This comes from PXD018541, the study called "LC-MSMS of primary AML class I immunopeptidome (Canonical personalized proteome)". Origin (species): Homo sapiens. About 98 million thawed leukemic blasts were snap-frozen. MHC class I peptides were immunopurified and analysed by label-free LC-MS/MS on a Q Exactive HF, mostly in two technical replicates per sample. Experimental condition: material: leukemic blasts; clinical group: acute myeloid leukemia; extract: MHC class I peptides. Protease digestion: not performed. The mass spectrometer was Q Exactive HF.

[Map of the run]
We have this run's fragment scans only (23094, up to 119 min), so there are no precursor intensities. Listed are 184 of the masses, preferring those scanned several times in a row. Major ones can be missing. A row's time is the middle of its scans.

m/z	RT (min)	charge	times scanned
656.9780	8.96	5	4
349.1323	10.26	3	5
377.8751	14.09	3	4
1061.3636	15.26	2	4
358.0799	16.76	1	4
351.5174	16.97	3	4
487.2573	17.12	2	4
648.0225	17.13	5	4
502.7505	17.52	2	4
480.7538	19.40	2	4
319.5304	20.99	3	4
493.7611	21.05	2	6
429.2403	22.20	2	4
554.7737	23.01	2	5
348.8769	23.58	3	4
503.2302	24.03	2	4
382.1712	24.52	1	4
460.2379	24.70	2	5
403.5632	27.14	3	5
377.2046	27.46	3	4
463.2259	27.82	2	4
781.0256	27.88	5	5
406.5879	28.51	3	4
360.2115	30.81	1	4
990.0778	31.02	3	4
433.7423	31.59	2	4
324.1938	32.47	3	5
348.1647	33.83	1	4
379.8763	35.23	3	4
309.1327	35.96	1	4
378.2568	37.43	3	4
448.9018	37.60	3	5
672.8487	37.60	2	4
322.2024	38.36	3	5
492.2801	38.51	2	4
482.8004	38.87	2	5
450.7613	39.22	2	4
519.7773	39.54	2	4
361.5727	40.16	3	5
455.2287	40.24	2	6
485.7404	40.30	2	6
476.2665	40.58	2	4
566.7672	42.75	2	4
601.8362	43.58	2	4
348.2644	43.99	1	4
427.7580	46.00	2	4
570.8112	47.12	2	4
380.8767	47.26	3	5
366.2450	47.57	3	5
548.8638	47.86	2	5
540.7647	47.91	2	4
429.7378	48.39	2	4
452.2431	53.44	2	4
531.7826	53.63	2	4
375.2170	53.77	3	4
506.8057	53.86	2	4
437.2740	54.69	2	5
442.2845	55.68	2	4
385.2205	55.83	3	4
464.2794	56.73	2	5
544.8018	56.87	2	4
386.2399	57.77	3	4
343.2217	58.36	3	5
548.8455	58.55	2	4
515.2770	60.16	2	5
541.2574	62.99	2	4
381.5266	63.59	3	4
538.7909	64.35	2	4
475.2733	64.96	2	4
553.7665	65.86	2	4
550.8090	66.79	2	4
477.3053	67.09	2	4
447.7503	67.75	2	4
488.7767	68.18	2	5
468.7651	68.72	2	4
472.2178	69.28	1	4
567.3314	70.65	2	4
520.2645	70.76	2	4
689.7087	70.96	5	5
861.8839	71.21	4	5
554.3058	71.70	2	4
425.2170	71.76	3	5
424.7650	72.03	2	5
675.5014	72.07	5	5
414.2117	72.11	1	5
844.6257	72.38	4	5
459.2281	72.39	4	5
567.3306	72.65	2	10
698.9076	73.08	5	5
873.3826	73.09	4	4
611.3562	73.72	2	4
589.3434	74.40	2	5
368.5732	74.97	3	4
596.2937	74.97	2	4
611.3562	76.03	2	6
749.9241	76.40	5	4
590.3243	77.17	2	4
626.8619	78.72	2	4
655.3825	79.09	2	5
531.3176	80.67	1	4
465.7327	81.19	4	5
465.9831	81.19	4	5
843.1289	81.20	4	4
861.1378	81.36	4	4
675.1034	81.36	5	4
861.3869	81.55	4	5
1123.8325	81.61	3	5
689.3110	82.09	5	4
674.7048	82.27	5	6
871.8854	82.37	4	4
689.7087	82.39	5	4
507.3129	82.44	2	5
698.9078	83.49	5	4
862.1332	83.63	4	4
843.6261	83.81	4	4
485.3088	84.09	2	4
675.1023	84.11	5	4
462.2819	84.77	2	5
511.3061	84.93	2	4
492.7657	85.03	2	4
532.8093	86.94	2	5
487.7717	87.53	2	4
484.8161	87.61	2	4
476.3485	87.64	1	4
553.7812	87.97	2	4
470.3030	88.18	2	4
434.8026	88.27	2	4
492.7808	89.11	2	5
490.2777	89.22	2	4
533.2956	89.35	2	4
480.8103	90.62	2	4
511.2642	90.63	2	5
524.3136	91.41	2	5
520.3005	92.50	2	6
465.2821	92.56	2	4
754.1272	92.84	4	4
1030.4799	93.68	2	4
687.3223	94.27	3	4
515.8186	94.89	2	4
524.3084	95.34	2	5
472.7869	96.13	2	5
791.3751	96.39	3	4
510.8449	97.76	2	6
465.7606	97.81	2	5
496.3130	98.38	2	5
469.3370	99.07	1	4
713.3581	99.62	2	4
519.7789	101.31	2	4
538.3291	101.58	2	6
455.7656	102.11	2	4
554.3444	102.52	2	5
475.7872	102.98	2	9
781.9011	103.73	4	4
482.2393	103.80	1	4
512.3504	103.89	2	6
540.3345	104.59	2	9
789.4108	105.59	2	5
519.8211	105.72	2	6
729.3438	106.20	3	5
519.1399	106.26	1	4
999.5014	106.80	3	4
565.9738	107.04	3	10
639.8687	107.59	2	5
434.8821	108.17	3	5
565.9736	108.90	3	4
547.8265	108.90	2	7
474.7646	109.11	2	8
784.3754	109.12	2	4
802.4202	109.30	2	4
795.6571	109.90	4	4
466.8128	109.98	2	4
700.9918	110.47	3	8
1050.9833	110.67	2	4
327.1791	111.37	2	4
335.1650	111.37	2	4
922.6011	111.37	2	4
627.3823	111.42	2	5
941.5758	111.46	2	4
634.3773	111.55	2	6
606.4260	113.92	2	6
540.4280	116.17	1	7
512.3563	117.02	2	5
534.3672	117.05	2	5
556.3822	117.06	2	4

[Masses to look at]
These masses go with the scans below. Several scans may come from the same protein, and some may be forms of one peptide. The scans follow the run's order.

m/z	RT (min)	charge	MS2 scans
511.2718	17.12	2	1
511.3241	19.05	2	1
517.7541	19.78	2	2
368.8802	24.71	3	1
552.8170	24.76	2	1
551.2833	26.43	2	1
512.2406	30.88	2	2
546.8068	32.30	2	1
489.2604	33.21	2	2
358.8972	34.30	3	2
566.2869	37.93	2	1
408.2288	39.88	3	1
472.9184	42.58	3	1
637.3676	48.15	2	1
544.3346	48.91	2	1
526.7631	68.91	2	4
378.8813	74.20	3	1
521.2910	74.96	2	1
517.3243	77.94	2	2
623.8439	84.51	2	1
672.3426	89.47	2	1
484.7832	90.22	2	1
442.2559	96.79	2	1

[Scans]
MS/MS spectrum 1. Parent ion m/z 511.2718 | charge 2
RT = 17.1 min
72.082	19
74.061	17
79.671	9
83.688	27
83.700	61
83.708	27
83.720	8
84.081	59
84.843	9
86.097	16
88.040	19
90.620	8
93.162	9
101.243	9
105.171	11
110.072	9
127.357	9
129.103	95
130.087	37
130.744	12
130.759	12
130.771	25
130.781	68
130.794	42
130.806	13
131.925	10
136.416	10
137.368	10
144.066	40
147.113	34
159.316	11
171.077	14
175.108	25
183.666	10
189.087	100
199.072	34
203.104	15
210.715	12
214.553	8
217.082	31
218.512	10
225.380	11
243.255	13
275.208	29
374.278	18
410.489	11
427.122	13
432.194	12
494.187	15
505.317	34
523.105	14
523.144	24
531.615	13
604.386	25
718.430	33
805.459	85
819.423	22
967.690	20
What it could be:
#1 DTSNVMVKK (prob. 99%)
Assigned peaks: 72.082: imm V; 74.061: imm T; 84.081: imm K-NH3; 88.040: a1; 129.103: y1-H2O; 130.087: y1-NH3; 147.113: y1; 189.087: a2; 199.072: b2-H2O; 217.082: b2; 275.208: y2; 374.278: y3; 432.194: internal SNVM; 505.317: y4; 604.386: y5; 718.430: y6; 805.459: y7

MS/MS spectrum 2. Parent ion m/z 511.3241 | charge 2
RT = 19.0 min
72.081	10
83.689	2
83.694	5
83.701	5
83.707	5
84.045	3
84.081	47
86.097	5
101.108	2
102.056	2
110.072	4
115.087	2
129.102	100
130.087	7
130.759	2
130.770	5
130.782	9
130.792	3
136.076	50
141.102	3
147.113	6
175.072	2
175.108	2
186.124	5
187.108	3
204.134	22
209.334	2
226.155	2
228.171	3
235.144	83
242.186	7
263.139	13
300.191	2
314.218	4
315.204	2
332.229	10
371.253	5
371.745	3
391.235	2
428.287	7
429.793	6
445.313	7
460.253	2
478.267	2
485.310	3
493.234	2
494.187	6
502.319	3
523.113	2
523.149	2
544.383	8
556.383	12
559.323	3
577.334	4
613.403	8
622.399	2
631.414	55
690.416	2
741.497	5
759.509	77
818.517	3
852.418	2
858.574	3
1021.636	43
What it could be:
#1 YVKLSVKGK (prob. 45%)
#2 YVKSLVGKK (prob. 20%)
#3 YVKLSVGKK (prob. 10%)
Assigned peaks (first sequence): 72.081: imm V; 84.081: imm K-NH3; 86.097: imm L/I; 101.108: imm K; 129.102: y1-H2O; 130.087: y1-NH3; 136.076: imm Y; 147.113: y1; 186.124: y2-H2O; 187.108: y2-NH3; 204.134: y2; 228.171: internal VK; 235.144: a2; 242.186: internal KL; 263.139: b2; 300.191: internal LSV; 314.218: y3-H2O; 315.204: y3-NH3; 332.229: y3; 371.253: y7-H2O²⁺; 371.745: y7-NH3²⁺; 391.235: b3; 428.287: internal VKLS; 429.793: y8²⁺; 502.319: precursor-H2O²⁺; 613.403: y6-H2O; 631.414: y6; 690.416: b6; 741.497: y7-H2O; 759.509: y7; 818.517: b7; 858.574: y8; 1021.636: precursor

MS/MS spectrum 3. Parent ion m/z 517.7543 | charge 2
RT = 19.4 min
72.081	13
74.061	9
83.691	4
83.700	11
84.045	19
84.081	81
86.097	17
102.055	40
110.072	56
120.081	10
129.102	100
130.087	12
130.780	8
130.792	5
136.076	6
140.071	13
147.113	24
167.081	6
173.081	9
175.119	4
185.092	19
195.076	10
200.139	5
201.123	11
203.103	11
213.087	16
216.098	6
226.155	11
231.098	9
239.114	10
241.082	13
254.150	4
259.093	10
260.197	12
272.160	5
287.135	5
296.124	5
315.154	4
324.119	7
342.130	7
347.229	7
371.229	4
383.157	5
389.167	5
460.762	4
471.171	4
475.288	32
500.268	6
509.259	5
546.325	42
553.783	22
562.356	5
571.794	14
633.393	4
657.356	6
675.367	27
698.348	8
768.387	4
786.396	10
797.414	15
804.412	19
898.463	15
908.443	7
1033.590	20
What it could be:
#1 ETEEASQLK (prob. 99%)
Assigned peaks: 74.061: imm T; 84.045: imm E-H2O; 84.081: imm K-NH3; 86.097: imm L/I; 102.055: a1; 129.102: y1-H2O; 130.087: y1-NH3; 147.113: y1; 203.103: a2; 213.087: b2-H2O; 231.098: b2; 260.197: y2; 287.135: internal ASQ; 342.130: b3-H2O; 371.229: y3-NH3; 471.171: b4-H2O; 475.288: y4; 546.325: y5; 657.356: y6-H2O; 675.367: y6; 786.396: y7-H2O; 804.412: y7

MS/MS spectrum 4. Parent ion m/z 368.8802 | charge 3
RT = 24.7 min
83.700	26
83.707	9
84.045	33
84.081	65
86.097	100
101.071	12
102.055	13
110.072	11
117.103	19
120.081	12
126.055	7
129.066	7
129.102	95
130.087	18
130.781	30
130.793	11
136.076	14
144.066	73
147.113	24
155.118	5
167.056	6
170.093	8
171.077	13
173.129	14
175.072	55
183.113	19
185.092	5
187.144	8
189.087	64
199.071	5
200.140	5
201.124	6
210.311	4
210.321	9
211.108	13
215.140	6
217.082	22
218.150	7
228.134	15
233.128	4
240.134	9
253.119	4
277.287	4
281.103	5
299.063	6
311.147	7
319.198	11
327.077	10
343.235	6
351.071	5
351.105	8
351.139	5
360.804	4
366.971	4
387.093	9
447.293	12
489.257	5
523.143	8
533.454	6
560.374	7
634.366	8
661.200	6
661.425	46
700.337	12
What it could be:
#1 DTVQTLKTAK (prob. 99%)
Assigned peaks: 84.045: imm Q-NH3; 84.081: imm K-NH3; 86.097: imm L/I; 101.071: imm Q; 129.102: y1-H2O; 130.087: y1-NH3; 147.113: y1; 189.087: a2; 199.071: b2-H2O; 200.140: y2-H2O; 201.124: y2-NH3; 217.082: b2; 218.150: y2; 319.198: y3; 343.235: internal TLK; 447.293: y4; 560.374: y5; 661.425: y6

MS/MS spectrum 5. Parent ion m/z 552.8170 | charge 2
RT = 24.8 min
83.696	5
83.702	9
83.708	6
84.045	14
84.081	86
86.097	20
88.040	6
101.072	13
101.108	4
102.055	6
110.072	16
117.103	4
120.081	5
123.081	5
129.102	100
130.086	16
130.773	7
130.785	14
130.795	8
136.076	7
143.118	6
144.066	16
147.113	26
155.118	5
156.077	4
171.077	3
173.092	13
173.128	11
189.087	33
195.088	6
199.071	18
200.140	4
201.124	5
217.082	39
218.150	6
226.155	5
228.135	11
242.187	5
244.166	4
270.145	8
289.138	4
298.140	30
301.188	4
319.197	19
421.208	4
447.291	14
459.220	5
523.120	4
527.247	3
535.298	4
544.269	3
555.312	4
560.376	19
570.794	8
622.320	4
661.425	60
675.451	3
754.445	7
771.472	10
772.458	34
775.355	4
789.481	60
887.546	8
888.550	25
Same neutral mass as scan 4, at another charge and at about the same time. Recurring here: scan 4's b2, y1, y2, y3, y4, y5 and y6.
What it could be:
#1 DTVQTLKTAK (prob. 99%)
Assigned peaks: 84.045: imm Q-NH3; 84.081: imm K-NH3; 86.097: imm L/I; 88.040: a1; 101.072: imm Q; 101.108: imm K; 129.102: y1-H2O; 130.086: y1-NH3; 147.113: y1; 173.092: internal TA; 189.087: a2; 199.071: b2-H2O; 200.140: y2-H2O; 201.124: y2-NH3; 217.082: b2; 218.150: y2; 228.135: internal VQ; 242.187: internal LK; 298.140: b3-H2O; 301.188: y3-H2O; 319.197: y3; 447.291: y4; 527.247: b5-H2O; 560.376: y5; 661.425: y6; 771.472: y7-H2O; 772.458: y7-NH3; 789.481: y7; 888.550: y8

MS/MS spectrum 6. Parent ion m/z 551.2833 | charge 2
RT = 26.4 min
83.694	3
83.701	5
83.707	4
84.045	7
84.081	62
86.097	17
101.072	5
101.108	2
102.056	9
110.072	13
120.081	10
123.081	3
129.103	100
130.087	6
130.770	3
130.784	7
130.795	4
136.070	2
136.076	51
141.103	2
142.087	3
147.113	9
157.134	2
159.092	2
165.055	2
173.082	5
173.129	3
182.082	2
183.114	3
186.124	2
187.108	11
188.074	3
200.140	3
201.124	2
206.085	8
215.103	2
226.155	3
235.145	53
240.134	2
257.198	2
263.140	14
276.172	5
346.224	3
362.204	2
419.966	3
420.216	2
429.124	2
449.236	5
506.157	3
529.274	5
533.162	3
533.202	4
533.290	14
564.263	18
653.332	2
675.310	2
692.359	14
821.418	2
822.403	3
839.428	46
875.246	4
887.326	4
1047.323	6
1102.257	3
What it could be:
#1 YVFKDSSQK (prob. 99%)
Assigned peaks: 84.045: imm Q-NH3; 84.081: imm K-NH3; 101.072: imm Q; 101.108: imm K; 120.081: imm F; 129.103: y1-H2O; 130.087: y1-NH3; 136.076: imm Y; 147.113: y1; 235.145: a2; 263.140: b2; 362.204: y3; 420.216: y7²⁺; 449.236: y4; 564.263: y5; 653.332: b5; 692.359: y6; 821.418: y7-H2O; 822.403: y7-NH3; 839.428: y7

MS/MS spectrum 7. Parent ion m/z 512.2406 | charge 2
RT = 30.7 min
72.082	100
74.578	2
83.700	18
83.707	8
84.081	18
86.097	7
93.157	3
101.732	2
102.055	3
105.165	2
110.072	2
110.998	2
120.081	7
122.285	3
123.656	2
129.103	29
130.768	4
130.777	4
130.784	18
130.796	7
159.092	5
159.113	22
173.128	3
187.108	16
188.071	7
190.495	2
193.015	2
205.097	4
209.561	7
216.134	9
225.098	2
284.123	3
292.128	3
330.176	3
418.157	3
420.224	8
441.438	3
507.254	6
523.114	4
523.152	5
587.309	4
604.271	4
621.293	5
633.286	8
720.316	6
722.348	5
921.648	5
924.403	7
What it could be:
#1 VSDTNSKSW (prob. 99%)
Assigned peaks: 72.082: imm V; 84.081: imm K-NH3; 159.092: imm W; 159.113: a2; 187.108: b2; 205.097: y1; 216.134: internal SK; 284.123: b3-H2O; 292.128: y2; 330.176: internal NSK; 418.157: internal SDTN; 420.224: y3; 507.254: y4; 604.271: y5-NH3; 621.293: y5; 722.348: y6; 924.403: y8

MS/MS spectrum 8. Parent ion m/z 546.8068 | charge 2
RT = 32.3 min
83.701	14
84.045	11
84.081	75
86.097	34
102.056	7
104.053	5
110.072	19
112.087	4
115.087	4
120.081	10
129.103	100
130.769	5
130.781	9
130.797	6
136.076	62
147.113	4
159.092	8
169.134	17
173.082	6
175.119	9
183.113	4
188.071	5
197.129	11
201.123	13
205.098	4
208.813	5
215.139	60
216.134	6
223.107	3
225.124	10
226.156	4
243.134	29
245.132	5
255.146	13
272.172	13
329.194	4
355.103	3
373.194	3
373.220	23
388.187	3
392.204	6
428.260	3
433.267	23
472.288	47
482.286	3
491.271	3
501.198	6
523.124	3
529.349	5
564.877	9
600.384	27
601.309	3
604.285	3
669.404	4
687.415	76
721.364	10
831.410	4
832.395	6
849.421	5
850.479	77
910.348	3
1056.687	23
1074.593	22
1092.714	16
What it could be:
#1 ELYSKVTPR (prob. 99%)
Assigned peaks: 84.045: imm E-H2O; 84.081: imm K-NH3; 86.097: imm L/I; 102.056: a1; 112.087: imm R-NH3; 136.076: imm Y; 175.119: y1; 183.113: internal VT-H2O; 201.123: internal VT; 215.139: a2; 216.134: internal SK; 225.124: b2-H2O; 243.134: b2; 255.146: y2-NH3; 272.172: y2; 373.220: y3; 388.187: b3-H2O; 472.288: y4; 482.286: y8²⁺; 600.384: y5; 669.404: y6-H2O; 687.415: y6; 850.479: y7

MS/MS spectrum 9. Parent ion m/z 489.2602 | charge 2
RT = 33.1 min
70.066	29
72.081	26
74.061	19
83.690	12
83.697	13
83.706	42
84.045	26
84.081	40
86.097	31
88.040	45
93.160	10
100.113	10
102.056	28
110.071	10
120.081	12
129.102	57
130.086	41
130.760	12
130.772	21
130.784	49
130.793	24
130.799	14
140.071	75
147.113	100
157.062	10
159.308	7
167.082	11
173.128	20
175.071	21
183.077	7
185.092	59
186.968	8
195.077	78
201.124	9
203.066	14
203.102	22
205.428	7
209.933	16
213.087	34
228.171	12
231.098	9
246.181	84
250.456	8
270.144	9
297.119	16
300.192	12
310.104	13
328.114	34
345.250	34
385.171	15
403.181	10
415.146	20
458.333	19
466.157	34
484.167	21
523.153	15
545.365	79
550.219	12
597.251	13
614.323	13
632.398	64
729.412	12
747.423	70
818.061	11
What it could be:
#1 ETDSSLVVK (prob. 99%)
Assigned peaks: 72.081: imm V; 74.061: imm T; 84.045: imm E-H2O; 84.081: imm K-NH3; 86.097: imm L/I; 88.040: imm D; 102.056: a1; 129.102: y1-H2O; 130.086: y1-NH3; 147.113: y1; 157.062: internal SS-H2O; 173.128: internal SL-CO; 175.071: internal SS; 201.124: internal SL; 203.066: internal DS; 203.102: a2; 213.087: b2-H2O; 228.171: y2-H2O; 231.098: b2; 246.181: y2; 300.192: internal SLV; 328.114: b3-H2O; 345.250: y3; 403.181: internal DSSL; 415.146: b4-H2O; 458.333: y4; 545.365: y5; 632.398: y6; 729.412: y7-H2O; 747.423: y7

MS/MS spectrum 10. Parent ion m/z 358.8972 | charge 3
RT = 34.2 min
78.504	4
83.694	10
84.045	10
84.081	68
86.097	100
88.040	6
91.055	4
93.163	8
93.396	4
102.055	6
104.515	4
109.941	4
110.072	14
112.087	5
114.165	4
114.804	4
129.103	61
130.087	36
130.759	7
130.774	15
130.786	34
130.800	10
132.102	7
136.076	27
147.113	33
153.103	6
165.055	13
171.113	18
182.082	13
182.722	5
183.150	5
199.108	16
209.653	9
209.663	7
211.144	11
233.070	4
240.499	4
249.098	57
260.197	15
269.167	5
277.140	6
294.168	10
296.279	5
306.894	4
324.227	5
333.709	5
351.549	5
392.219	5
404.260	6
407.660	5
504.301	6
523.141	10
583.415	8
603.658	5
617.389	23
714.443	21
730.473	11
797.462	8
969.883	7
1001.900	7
What it could be: none found

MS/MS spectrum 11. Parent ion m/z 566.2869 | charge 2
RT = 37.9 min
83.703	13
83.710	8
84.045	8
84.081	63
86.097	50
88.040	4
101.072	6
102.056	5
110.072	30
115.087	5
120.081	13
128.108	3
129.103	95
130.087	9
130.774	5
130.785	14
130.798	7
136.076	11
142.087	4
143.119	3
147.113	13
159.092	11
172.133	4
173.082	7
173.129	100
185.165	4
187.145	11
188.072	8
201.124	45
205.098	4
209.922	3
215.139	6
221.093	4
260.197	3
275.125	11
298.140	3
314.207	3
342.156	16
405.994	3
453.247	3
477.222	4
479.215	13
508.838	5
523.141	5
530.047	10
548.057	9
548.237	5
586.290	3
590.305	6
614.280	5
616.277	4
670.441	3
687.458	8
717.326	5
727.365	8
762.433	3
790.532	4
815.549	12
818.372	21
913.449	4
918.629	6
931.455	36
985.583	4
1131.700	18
What it could be:
#1 TVLTTHHHW (prob. 99%)
Assigned peaks: 86.097: imm L/I; 110.072: imm H; 159.092: imm W; 173.129: a2; 187.145: internal LT-CO; 201.124: b2; 205.098: y1; 215.139: internal LT; 275.125: internal HH; 314.207: b3; 342.156: y2; 453.247: internal LTTH; 477.222: internal TTHH; 479.215: y3; 616.277: y4; 717.326: y5; 818.372: y6; 913.449: y7-H2O; 931.455: y7

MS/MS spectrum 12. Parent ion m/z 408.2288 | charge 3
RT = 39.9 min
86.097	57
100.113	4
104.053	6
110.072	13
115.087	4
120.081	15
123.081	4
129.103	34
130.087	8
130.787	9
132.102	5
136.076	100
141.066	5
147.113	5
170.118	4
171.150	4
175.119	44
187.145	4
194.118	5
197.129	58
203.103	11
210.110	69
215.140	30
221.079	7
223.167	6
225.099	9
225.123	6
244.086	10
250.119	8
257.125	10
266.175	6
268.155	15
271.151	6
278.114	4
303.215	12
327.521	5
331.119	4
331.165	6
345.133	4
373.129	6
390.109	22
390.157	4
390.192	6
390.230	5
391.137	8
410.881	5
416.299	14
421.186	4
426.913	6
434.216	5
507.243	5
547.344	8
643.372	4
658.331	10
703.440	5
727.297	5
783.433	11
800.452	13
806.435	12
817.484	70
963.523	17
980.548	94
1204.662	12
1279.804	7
What it could be:
#1 ELYNRMLKR (prob. 99%)
Assigned peaks: 86.097: imm L/I; 104.053: imm M; 136.076: imm Y; 175.119: y1; 215.140: a2; 225.123: b2-H2O; 250.119: internal YN-CO; 271.151: internal NR; 278.114: internal YN; 303.215: y2; 327.521: y7³⁺; 416.299: y3; 434.216: internal YNR; 547.344: y4; 658.331: b5-H2O; 703.440: y5; 800.452: y6-NH3; 817.484: y6; 963.523: y7-NH3; 980.548: y7

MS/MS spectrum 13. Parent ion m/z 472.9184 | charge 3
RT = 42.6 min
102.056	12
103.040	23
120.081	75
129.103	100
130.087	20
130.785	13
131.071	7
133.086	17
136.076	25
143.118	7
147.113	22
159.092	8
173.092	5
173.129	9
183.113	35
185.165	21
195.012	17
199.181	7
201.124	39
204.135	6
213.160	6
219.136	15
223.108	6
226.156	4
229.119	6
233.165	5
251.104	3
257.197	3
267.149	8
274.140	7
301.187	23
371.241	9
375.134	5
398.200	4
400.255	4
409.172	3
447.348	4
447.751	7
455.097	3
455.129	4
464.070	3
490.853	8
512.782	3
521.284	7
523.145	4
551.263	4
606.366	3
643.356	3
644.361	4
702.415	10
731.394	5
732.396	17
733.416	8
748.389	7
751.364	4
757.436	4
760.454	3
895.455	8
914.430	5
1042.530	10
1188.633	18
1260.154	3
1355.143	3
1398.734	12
What it could be:
#1 EVFFHRYYKK (prob. 99%)
Assigned peaks: 102.056: a1; 120.081: imm F; 129.103: y1-H2O; 130.087: y1-NH3; 136.076: imm Y; 147.113: y1; 201.124: a2; 229.119: b2; 257.197: y2-H2O; 447.751: y6²⁺; 521.284: y7²⁺; 644.361: y9²⁺; 757.436: y5; 1188.633: y8

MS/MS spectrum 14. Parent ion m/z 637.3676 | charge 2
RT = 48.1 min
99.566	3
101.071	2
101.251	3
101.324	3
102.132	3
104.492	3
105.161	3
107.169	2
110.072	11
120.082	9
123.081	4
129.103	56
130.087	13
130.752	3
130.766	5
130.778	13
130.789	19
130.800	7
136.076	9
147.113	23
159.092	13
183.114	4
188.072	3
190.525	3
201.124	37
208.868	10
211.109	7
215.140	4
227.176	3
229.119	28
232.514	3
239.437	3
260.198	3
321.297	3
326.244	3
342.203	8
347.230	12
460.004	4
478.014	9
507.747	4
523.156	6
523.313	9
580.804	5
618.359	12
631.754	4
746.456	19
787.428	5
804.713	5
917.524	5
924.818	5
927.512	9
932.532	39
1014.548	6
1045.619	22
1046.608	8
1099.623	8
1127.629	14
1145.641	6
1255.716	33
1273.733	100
What it could be:
#1 EVLWKRDSLK (prob. 99%)
Assigned peaks: 129.103: y1-H2O; 130.087: y1-NH3; 147.113: y1; 159.092: imm W; 201.124: a2; 211.109: b2-H2O; 229.119: b2; 260.198: y2; 342.203: b3; 347.230: y3; 523.313: y8²⁺; 618.359: y5; 746.456: y6; 927.512: b7; 932.532: y7; 1014.548: b8; 1045.619: y8; 1099.623: a9; 1127.629: b9; 1273.733: precursor

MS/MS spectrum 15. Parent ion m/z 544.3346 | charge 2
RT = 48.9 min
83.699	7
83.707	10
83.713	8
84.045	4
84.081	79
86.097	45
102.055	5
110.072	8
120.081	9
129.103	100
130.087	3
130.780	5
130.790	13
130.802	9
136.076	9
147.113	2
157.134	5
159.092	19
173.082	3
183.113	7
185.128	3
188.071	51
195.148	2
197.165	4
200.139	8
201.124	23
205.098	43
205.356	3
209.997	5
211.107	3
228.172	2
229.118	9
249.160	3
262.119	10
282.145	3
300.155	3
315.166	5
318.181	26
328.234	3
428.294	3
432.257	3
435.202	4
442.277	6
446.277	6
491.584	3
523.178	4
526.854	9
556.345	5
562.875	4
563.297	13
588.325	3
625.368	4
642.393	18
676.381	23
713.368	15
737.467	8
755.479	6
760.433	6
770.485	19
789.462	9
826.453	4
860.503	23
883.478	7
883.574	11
What it could be:
#1 KAKTNVKLW (prob. 99%)
Assigned peaks: 84.081: imm K-NH3; 86.097: imm L/I; 159.092: imm W; 183.113: b2-NH3; 200.139: b2; 205.098: y1; 315.166: internal TNV; 318.181: y2; 328.234: b3; 446.277: y3; 625.368: b6-NH3; 642.393: b6; 760.433: y6; 770.485: b7; 883.574: b8
Likely also present: EVALIMREK (2+, m/z 544.81): 147.113: y1; 229.118: b2; 300.155: b3; 432.257: y3; 563.297: y4; 676.381: y5; 789.462: y6; 860.503: y7

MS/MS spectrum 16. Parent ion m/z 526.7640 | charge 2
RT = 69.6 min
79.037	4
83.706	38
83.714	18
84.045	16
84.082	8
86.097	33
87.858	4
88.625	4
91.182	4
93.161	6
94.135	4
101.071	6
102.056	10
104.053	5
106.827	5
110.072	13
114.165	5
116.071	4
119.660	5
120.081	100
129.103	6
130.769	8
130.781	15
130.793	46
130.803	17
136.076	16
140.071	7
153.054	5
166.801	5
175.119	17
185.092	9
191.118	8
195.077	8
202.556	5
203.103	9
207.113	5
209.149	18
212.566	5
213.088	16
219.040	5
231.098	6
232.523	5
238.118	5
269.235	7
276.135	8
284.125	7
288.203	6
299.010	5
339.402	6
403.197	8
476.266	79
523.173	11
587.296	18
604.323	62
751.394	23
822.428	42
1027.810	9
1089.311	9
What it could be:
#1 ETAFQGMLR (prob. 99%)
Assigned peaks: 84.045: imm E-H2O; 86.097: imm L/I; 101.071: imm Q; 102.056: a1; 104.053: imm M; 120.081: imm F; 175.119: y1; 203.103: a2; 213.088: b2-H2O; 231.098: b2; 276.135: internal FQ; 284.125: b3-H2O; 288.203: y2; 476.266: y4; 587.296: y5-NH3; 604.323: y5; 751.394: y6; 822.428: y7

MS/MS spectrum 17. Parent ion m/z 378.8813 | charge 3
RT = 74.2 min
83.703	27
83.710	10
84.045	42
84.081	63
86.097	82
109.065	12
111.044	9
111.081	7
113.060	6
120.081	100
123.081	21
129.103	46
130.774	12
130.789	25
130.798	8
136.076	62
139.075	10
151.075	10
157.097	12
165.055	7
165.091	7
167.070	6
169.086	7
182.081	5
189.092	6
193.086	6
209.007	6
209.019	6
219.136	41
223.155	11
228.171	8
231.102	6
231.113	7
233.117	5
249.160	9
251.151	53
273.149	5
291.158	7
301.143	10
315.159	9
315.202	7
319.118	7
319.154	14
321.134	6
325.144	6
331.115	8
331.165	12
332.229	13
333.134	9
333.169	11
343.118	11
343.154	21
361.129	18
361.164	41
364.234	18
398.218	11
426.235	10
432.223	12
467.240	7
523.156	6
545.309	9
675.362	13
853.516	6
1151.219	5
What it could be:
#1 KVSQFIHLY (prob. 90%)
Assigned peaks: 84.045: imm Q-NH3; 84.081: imm K-NH3; 86.097: imm L/I; 120.081: imm F; 136.076: imm Y; 182.081: y1; 228.171: b2; 315.202: b3; 364.234: internal IHL; 398.218: internal FIH; 426.235: b4-NH3; 432.223: y3; 545.309: y4

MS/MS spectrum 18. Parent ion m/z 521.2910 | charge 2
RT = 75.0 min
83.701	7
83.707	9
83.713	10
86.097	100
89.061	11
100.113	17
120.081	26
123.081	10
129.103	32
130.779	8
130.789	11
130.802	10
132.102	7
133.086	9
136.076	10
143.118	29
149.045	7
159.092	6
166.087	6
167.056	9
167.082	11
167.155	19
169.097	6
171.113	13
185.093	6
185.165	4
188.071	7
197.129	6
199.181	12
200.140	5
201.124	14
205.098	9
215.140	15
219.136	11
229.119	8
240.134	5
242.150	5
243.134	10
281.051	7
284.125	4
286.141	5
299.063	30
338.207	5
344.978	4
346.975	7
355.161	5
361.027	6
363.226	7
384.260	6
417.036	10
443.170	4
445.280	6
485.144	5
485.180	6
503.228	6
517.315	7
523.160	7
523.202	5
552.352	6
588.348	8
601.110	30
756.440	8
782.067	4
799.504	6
What it could be:
#1 AVDPAAAKLW (prob. 99%)
Assigned peaks: 86.097: imm L/I; 143.118: a2; 159.092: imm W; 171.113: b2; 205.098: y1; 240.134: internal PAA; 284.125: internal DPA; 286.141: b3; 355.161: internal DPAA; 384.260: internal AAKL; 517.315: y4; 552.352: internal PAAAKL; 588.348: y5; 756.440: y7

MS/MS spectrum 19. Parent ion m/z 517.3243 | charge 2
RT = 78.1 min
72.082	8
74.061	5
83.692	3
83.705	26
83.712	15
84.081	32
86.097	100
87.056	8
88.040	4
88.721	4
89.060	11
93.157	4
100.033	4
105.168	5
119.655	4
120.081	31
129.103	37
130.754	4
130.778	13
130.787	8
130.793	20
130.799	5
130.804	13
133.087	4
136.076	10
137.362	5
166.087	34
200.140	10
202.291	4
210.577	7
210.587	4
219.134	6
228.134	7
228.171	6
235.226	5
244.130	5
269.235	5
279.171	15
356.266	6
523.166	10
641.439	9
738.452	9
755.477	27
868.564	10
What it could be:
#1 KVKTALNLF (prob. 99%)
Assigned peaks: 72.082: imm V; 74.061: imm T; 84.081: imm K-NH3; 86.097: imm L/I; 87.056: imm N; 120.081: imm F; 166.087: y1; 200.140: internal LN-CO; 228.134: internal LN; 228.171: b2; 279.171: y2; 356.266: b3; 641.439: b6; 738.452: b7-NH3; 755.477: b7; 868.564: b8

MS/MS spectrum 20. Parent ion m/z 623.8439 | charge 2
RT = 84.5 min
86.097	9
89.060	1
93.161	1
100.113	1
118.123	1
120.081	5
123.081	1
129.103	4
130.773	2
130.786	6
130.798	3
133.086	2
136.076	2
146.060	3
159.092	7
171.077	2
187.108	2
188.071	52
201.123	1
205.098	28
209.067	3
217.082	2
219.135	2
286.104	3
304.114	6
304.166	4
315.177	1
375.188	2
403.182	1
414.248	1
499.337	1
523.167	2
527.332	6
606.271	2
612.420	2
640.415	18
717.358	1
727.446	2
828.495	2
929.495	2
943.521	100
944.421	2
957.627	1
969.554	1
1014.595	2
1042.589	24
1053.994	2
What it could be:
#1 ASRVLISTDVW (prob. 99%)
Assigned peaks: 86.097: imm L/I; 159.092: imm W; 201.123: internal IS; 205.098: y1; 217.082: internal TD; 286.104: internal STD-H2O; 304.114: internal STD; 304.166: y2; 315.177: b3; 403.182: internal STDV; 414.248: b4; 499.337: a5; 527.332: b5; 612.420: a6; 640.415: b6; 727.446: b7; 828.495: b8; 943.521: b9; 1014.595: a10; 1042.589: b10

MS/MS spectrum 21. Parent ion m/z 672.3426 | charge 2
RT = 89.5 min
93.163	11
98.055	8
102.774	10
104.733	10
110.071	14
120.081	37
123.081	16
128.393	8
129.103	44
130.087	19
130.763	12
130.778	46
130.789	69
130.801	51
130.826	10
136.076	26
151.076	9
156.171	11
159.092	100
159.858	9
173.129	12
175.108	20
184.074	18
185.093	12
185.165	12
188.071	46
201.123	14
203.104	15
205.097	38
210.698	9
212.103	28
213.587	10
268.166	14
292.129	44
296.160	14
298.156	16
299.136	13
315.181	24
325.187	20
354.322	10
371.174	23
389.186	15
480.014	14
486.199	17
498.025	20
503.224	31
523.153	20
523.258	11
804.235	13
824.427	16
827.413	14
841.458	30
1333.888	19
What it could be:
#1 TTWKPLNPNSW (prob. 99%)
Assigned peaks: 159.092: imm W; 175.108: a2; 185.093: b2-H2O; 203.104: b2; 205.097: y1; 292.129: y2; 299.136: internal PNS; 325.187: internal PLN; 371.174: b3-H2O; 389.186: b3; 486.199: y4-NH3; 503.224: y4; 824.427: b7-NH3; 827.413: y7; 841.458: b7

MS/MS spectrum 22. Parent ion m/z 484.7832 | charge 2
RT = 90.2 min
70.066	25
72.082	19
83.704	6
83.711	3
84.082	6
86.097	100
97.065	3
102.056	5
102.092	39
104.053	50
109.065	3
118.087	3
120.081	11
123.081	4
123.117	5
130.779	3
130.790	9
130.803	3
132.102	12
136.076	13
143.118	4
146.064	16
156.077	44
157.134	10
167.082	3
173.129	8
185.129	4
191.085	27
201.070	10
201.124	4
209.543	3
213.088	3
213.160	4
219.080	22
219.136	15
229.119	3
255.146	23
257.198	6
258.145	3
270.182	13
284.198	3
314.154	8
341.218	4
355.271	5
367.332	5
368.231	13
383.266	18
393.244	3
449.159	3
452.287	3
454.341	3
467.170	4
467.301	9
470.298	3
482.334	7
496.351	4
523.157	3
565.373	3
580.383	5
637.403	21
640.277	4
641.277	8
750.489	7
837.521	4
What it could be:
#1 MSLGLVLVH (prob. 99%)
Assigned peaks: 72.082: imm V; 86.097: imm L/I; 104.053: imm M; 156.077: y1; 173.129: internal SL-CO; 191.085: a2; 201.070: b2-H2O; 201.124: internal SL; 213.160: internal LV; 219.080: b2; 255.146: y2; 258.145: internal SLG; 270.182: internal GLV; 284.198: internal LGL; 314.154: b3-H2O; 368.231: y3; 383.266: internal LGLV; 467.301: y4; 580.383: y5; 637.403: y6; 750.489: y7; 837.521: y8

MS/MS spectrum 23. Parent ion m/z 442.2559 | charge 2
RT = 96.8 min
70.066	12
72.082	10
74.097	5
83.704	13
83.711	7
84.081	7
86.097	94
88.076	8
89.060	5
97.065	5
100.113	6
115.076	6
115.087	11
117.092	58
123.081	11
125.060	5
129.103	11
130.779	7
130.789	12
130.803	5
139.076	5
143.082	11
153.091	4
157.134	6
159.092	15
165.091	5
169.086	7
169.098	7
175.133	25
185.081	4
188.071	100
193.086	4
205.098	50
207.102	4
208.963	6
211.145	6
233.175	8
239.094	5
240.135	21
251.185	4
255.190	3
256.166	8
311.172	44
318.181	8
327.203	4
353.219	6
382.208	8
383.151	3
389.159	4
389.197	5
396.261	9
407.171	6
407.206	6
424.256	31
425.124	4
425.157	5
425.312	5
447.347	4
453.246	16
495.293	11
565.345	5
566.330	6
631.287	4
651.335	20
What it could be:
#1 AALPAAALW (prob. 99%)
Assigned peaks: 70.066: imm P; 86.097: imm L/I; 115.087: a2; 143.082: b2; 159.092: imm W; 205.098: y1; 240.135: internal PAA; 256.166: b3; 311.172: internal PAAA; 318.181: y2; 327.203: internal AAAL; 353.219: b4; 396.261: a5; 424.256: b5; 495.293: b6; 566.330: b7

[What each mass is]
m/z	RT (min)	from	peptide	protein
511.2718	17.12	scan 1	DTSNVMVKK	INF2
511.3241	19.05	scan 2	YVKLSVKGK (only a guess)	-
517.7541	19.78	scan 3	ETEEASQLK	RRBP1
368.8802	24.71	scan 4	DTVQTLKTAK	SRBD1
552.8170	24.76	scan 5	DTVQTLKTAK	SRBD1
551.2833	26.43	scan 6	YVFKDSSQK	UEVLD
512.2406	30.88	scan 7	VSDTNSKSW	UEVLD
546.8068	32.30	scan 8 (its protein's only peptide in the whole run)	ELYSKVTPR	UBASH3B (rests on one peptide)
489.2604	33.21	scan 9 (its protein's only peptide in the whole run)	ETDSSLVVK	ZNHIT6 (rests on one peptide)
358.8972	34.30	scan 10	unknown	-
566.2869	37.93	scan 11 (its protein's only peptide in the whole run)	TVLTTHHHW	HAGH (rests on one peptide)
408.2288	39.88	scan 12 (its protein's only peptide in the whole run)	ELYNRMLKR	PDCD11 (rests on one peptide)
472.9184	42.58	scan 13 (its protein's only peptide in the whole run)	EVFFHRYYKK	CEBPZ (rests on one peptide)
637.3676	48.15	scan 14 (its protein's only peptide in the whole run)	EVLWKRDSLK	ZNF788P (rests on one peptide)
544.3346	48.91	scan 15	KAKTNVKLW	PRKAR1A
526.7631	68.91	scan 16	ETAFQGMLR	MCL1
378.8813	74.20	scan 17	KVSQFIHLY	CALCRL
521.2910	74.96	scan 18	AVDPAAAKLW	CIAPIN1
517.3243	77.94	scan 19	KVKTALNLF	CALCRL
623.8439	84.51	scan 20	ASRVLISTDVW	EIF4A3
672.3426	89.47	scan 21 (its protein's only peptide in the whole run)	TTWKPLNPNSW	DCAF16 (rests on one peptide)
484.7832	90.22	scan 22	MSLGLVLVH	HMGCR
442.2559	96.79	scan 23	AALPAAALW	TAP1

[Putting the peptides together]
- Scans 6 and 7: 2 peptides of Ubiquitin-conjugating enzyme E2 variant 3 (UEVLD, Q8IX04). These scans cover residues 42-50 and 166-174 of its 471 residues.
- Scans 17 and 19: 2 peptides of Calcitonin gene-related peptide type 1 receptor (CALCRL, Q16602). These scans cover residues 134-142 and 213-221 of its 461 residues.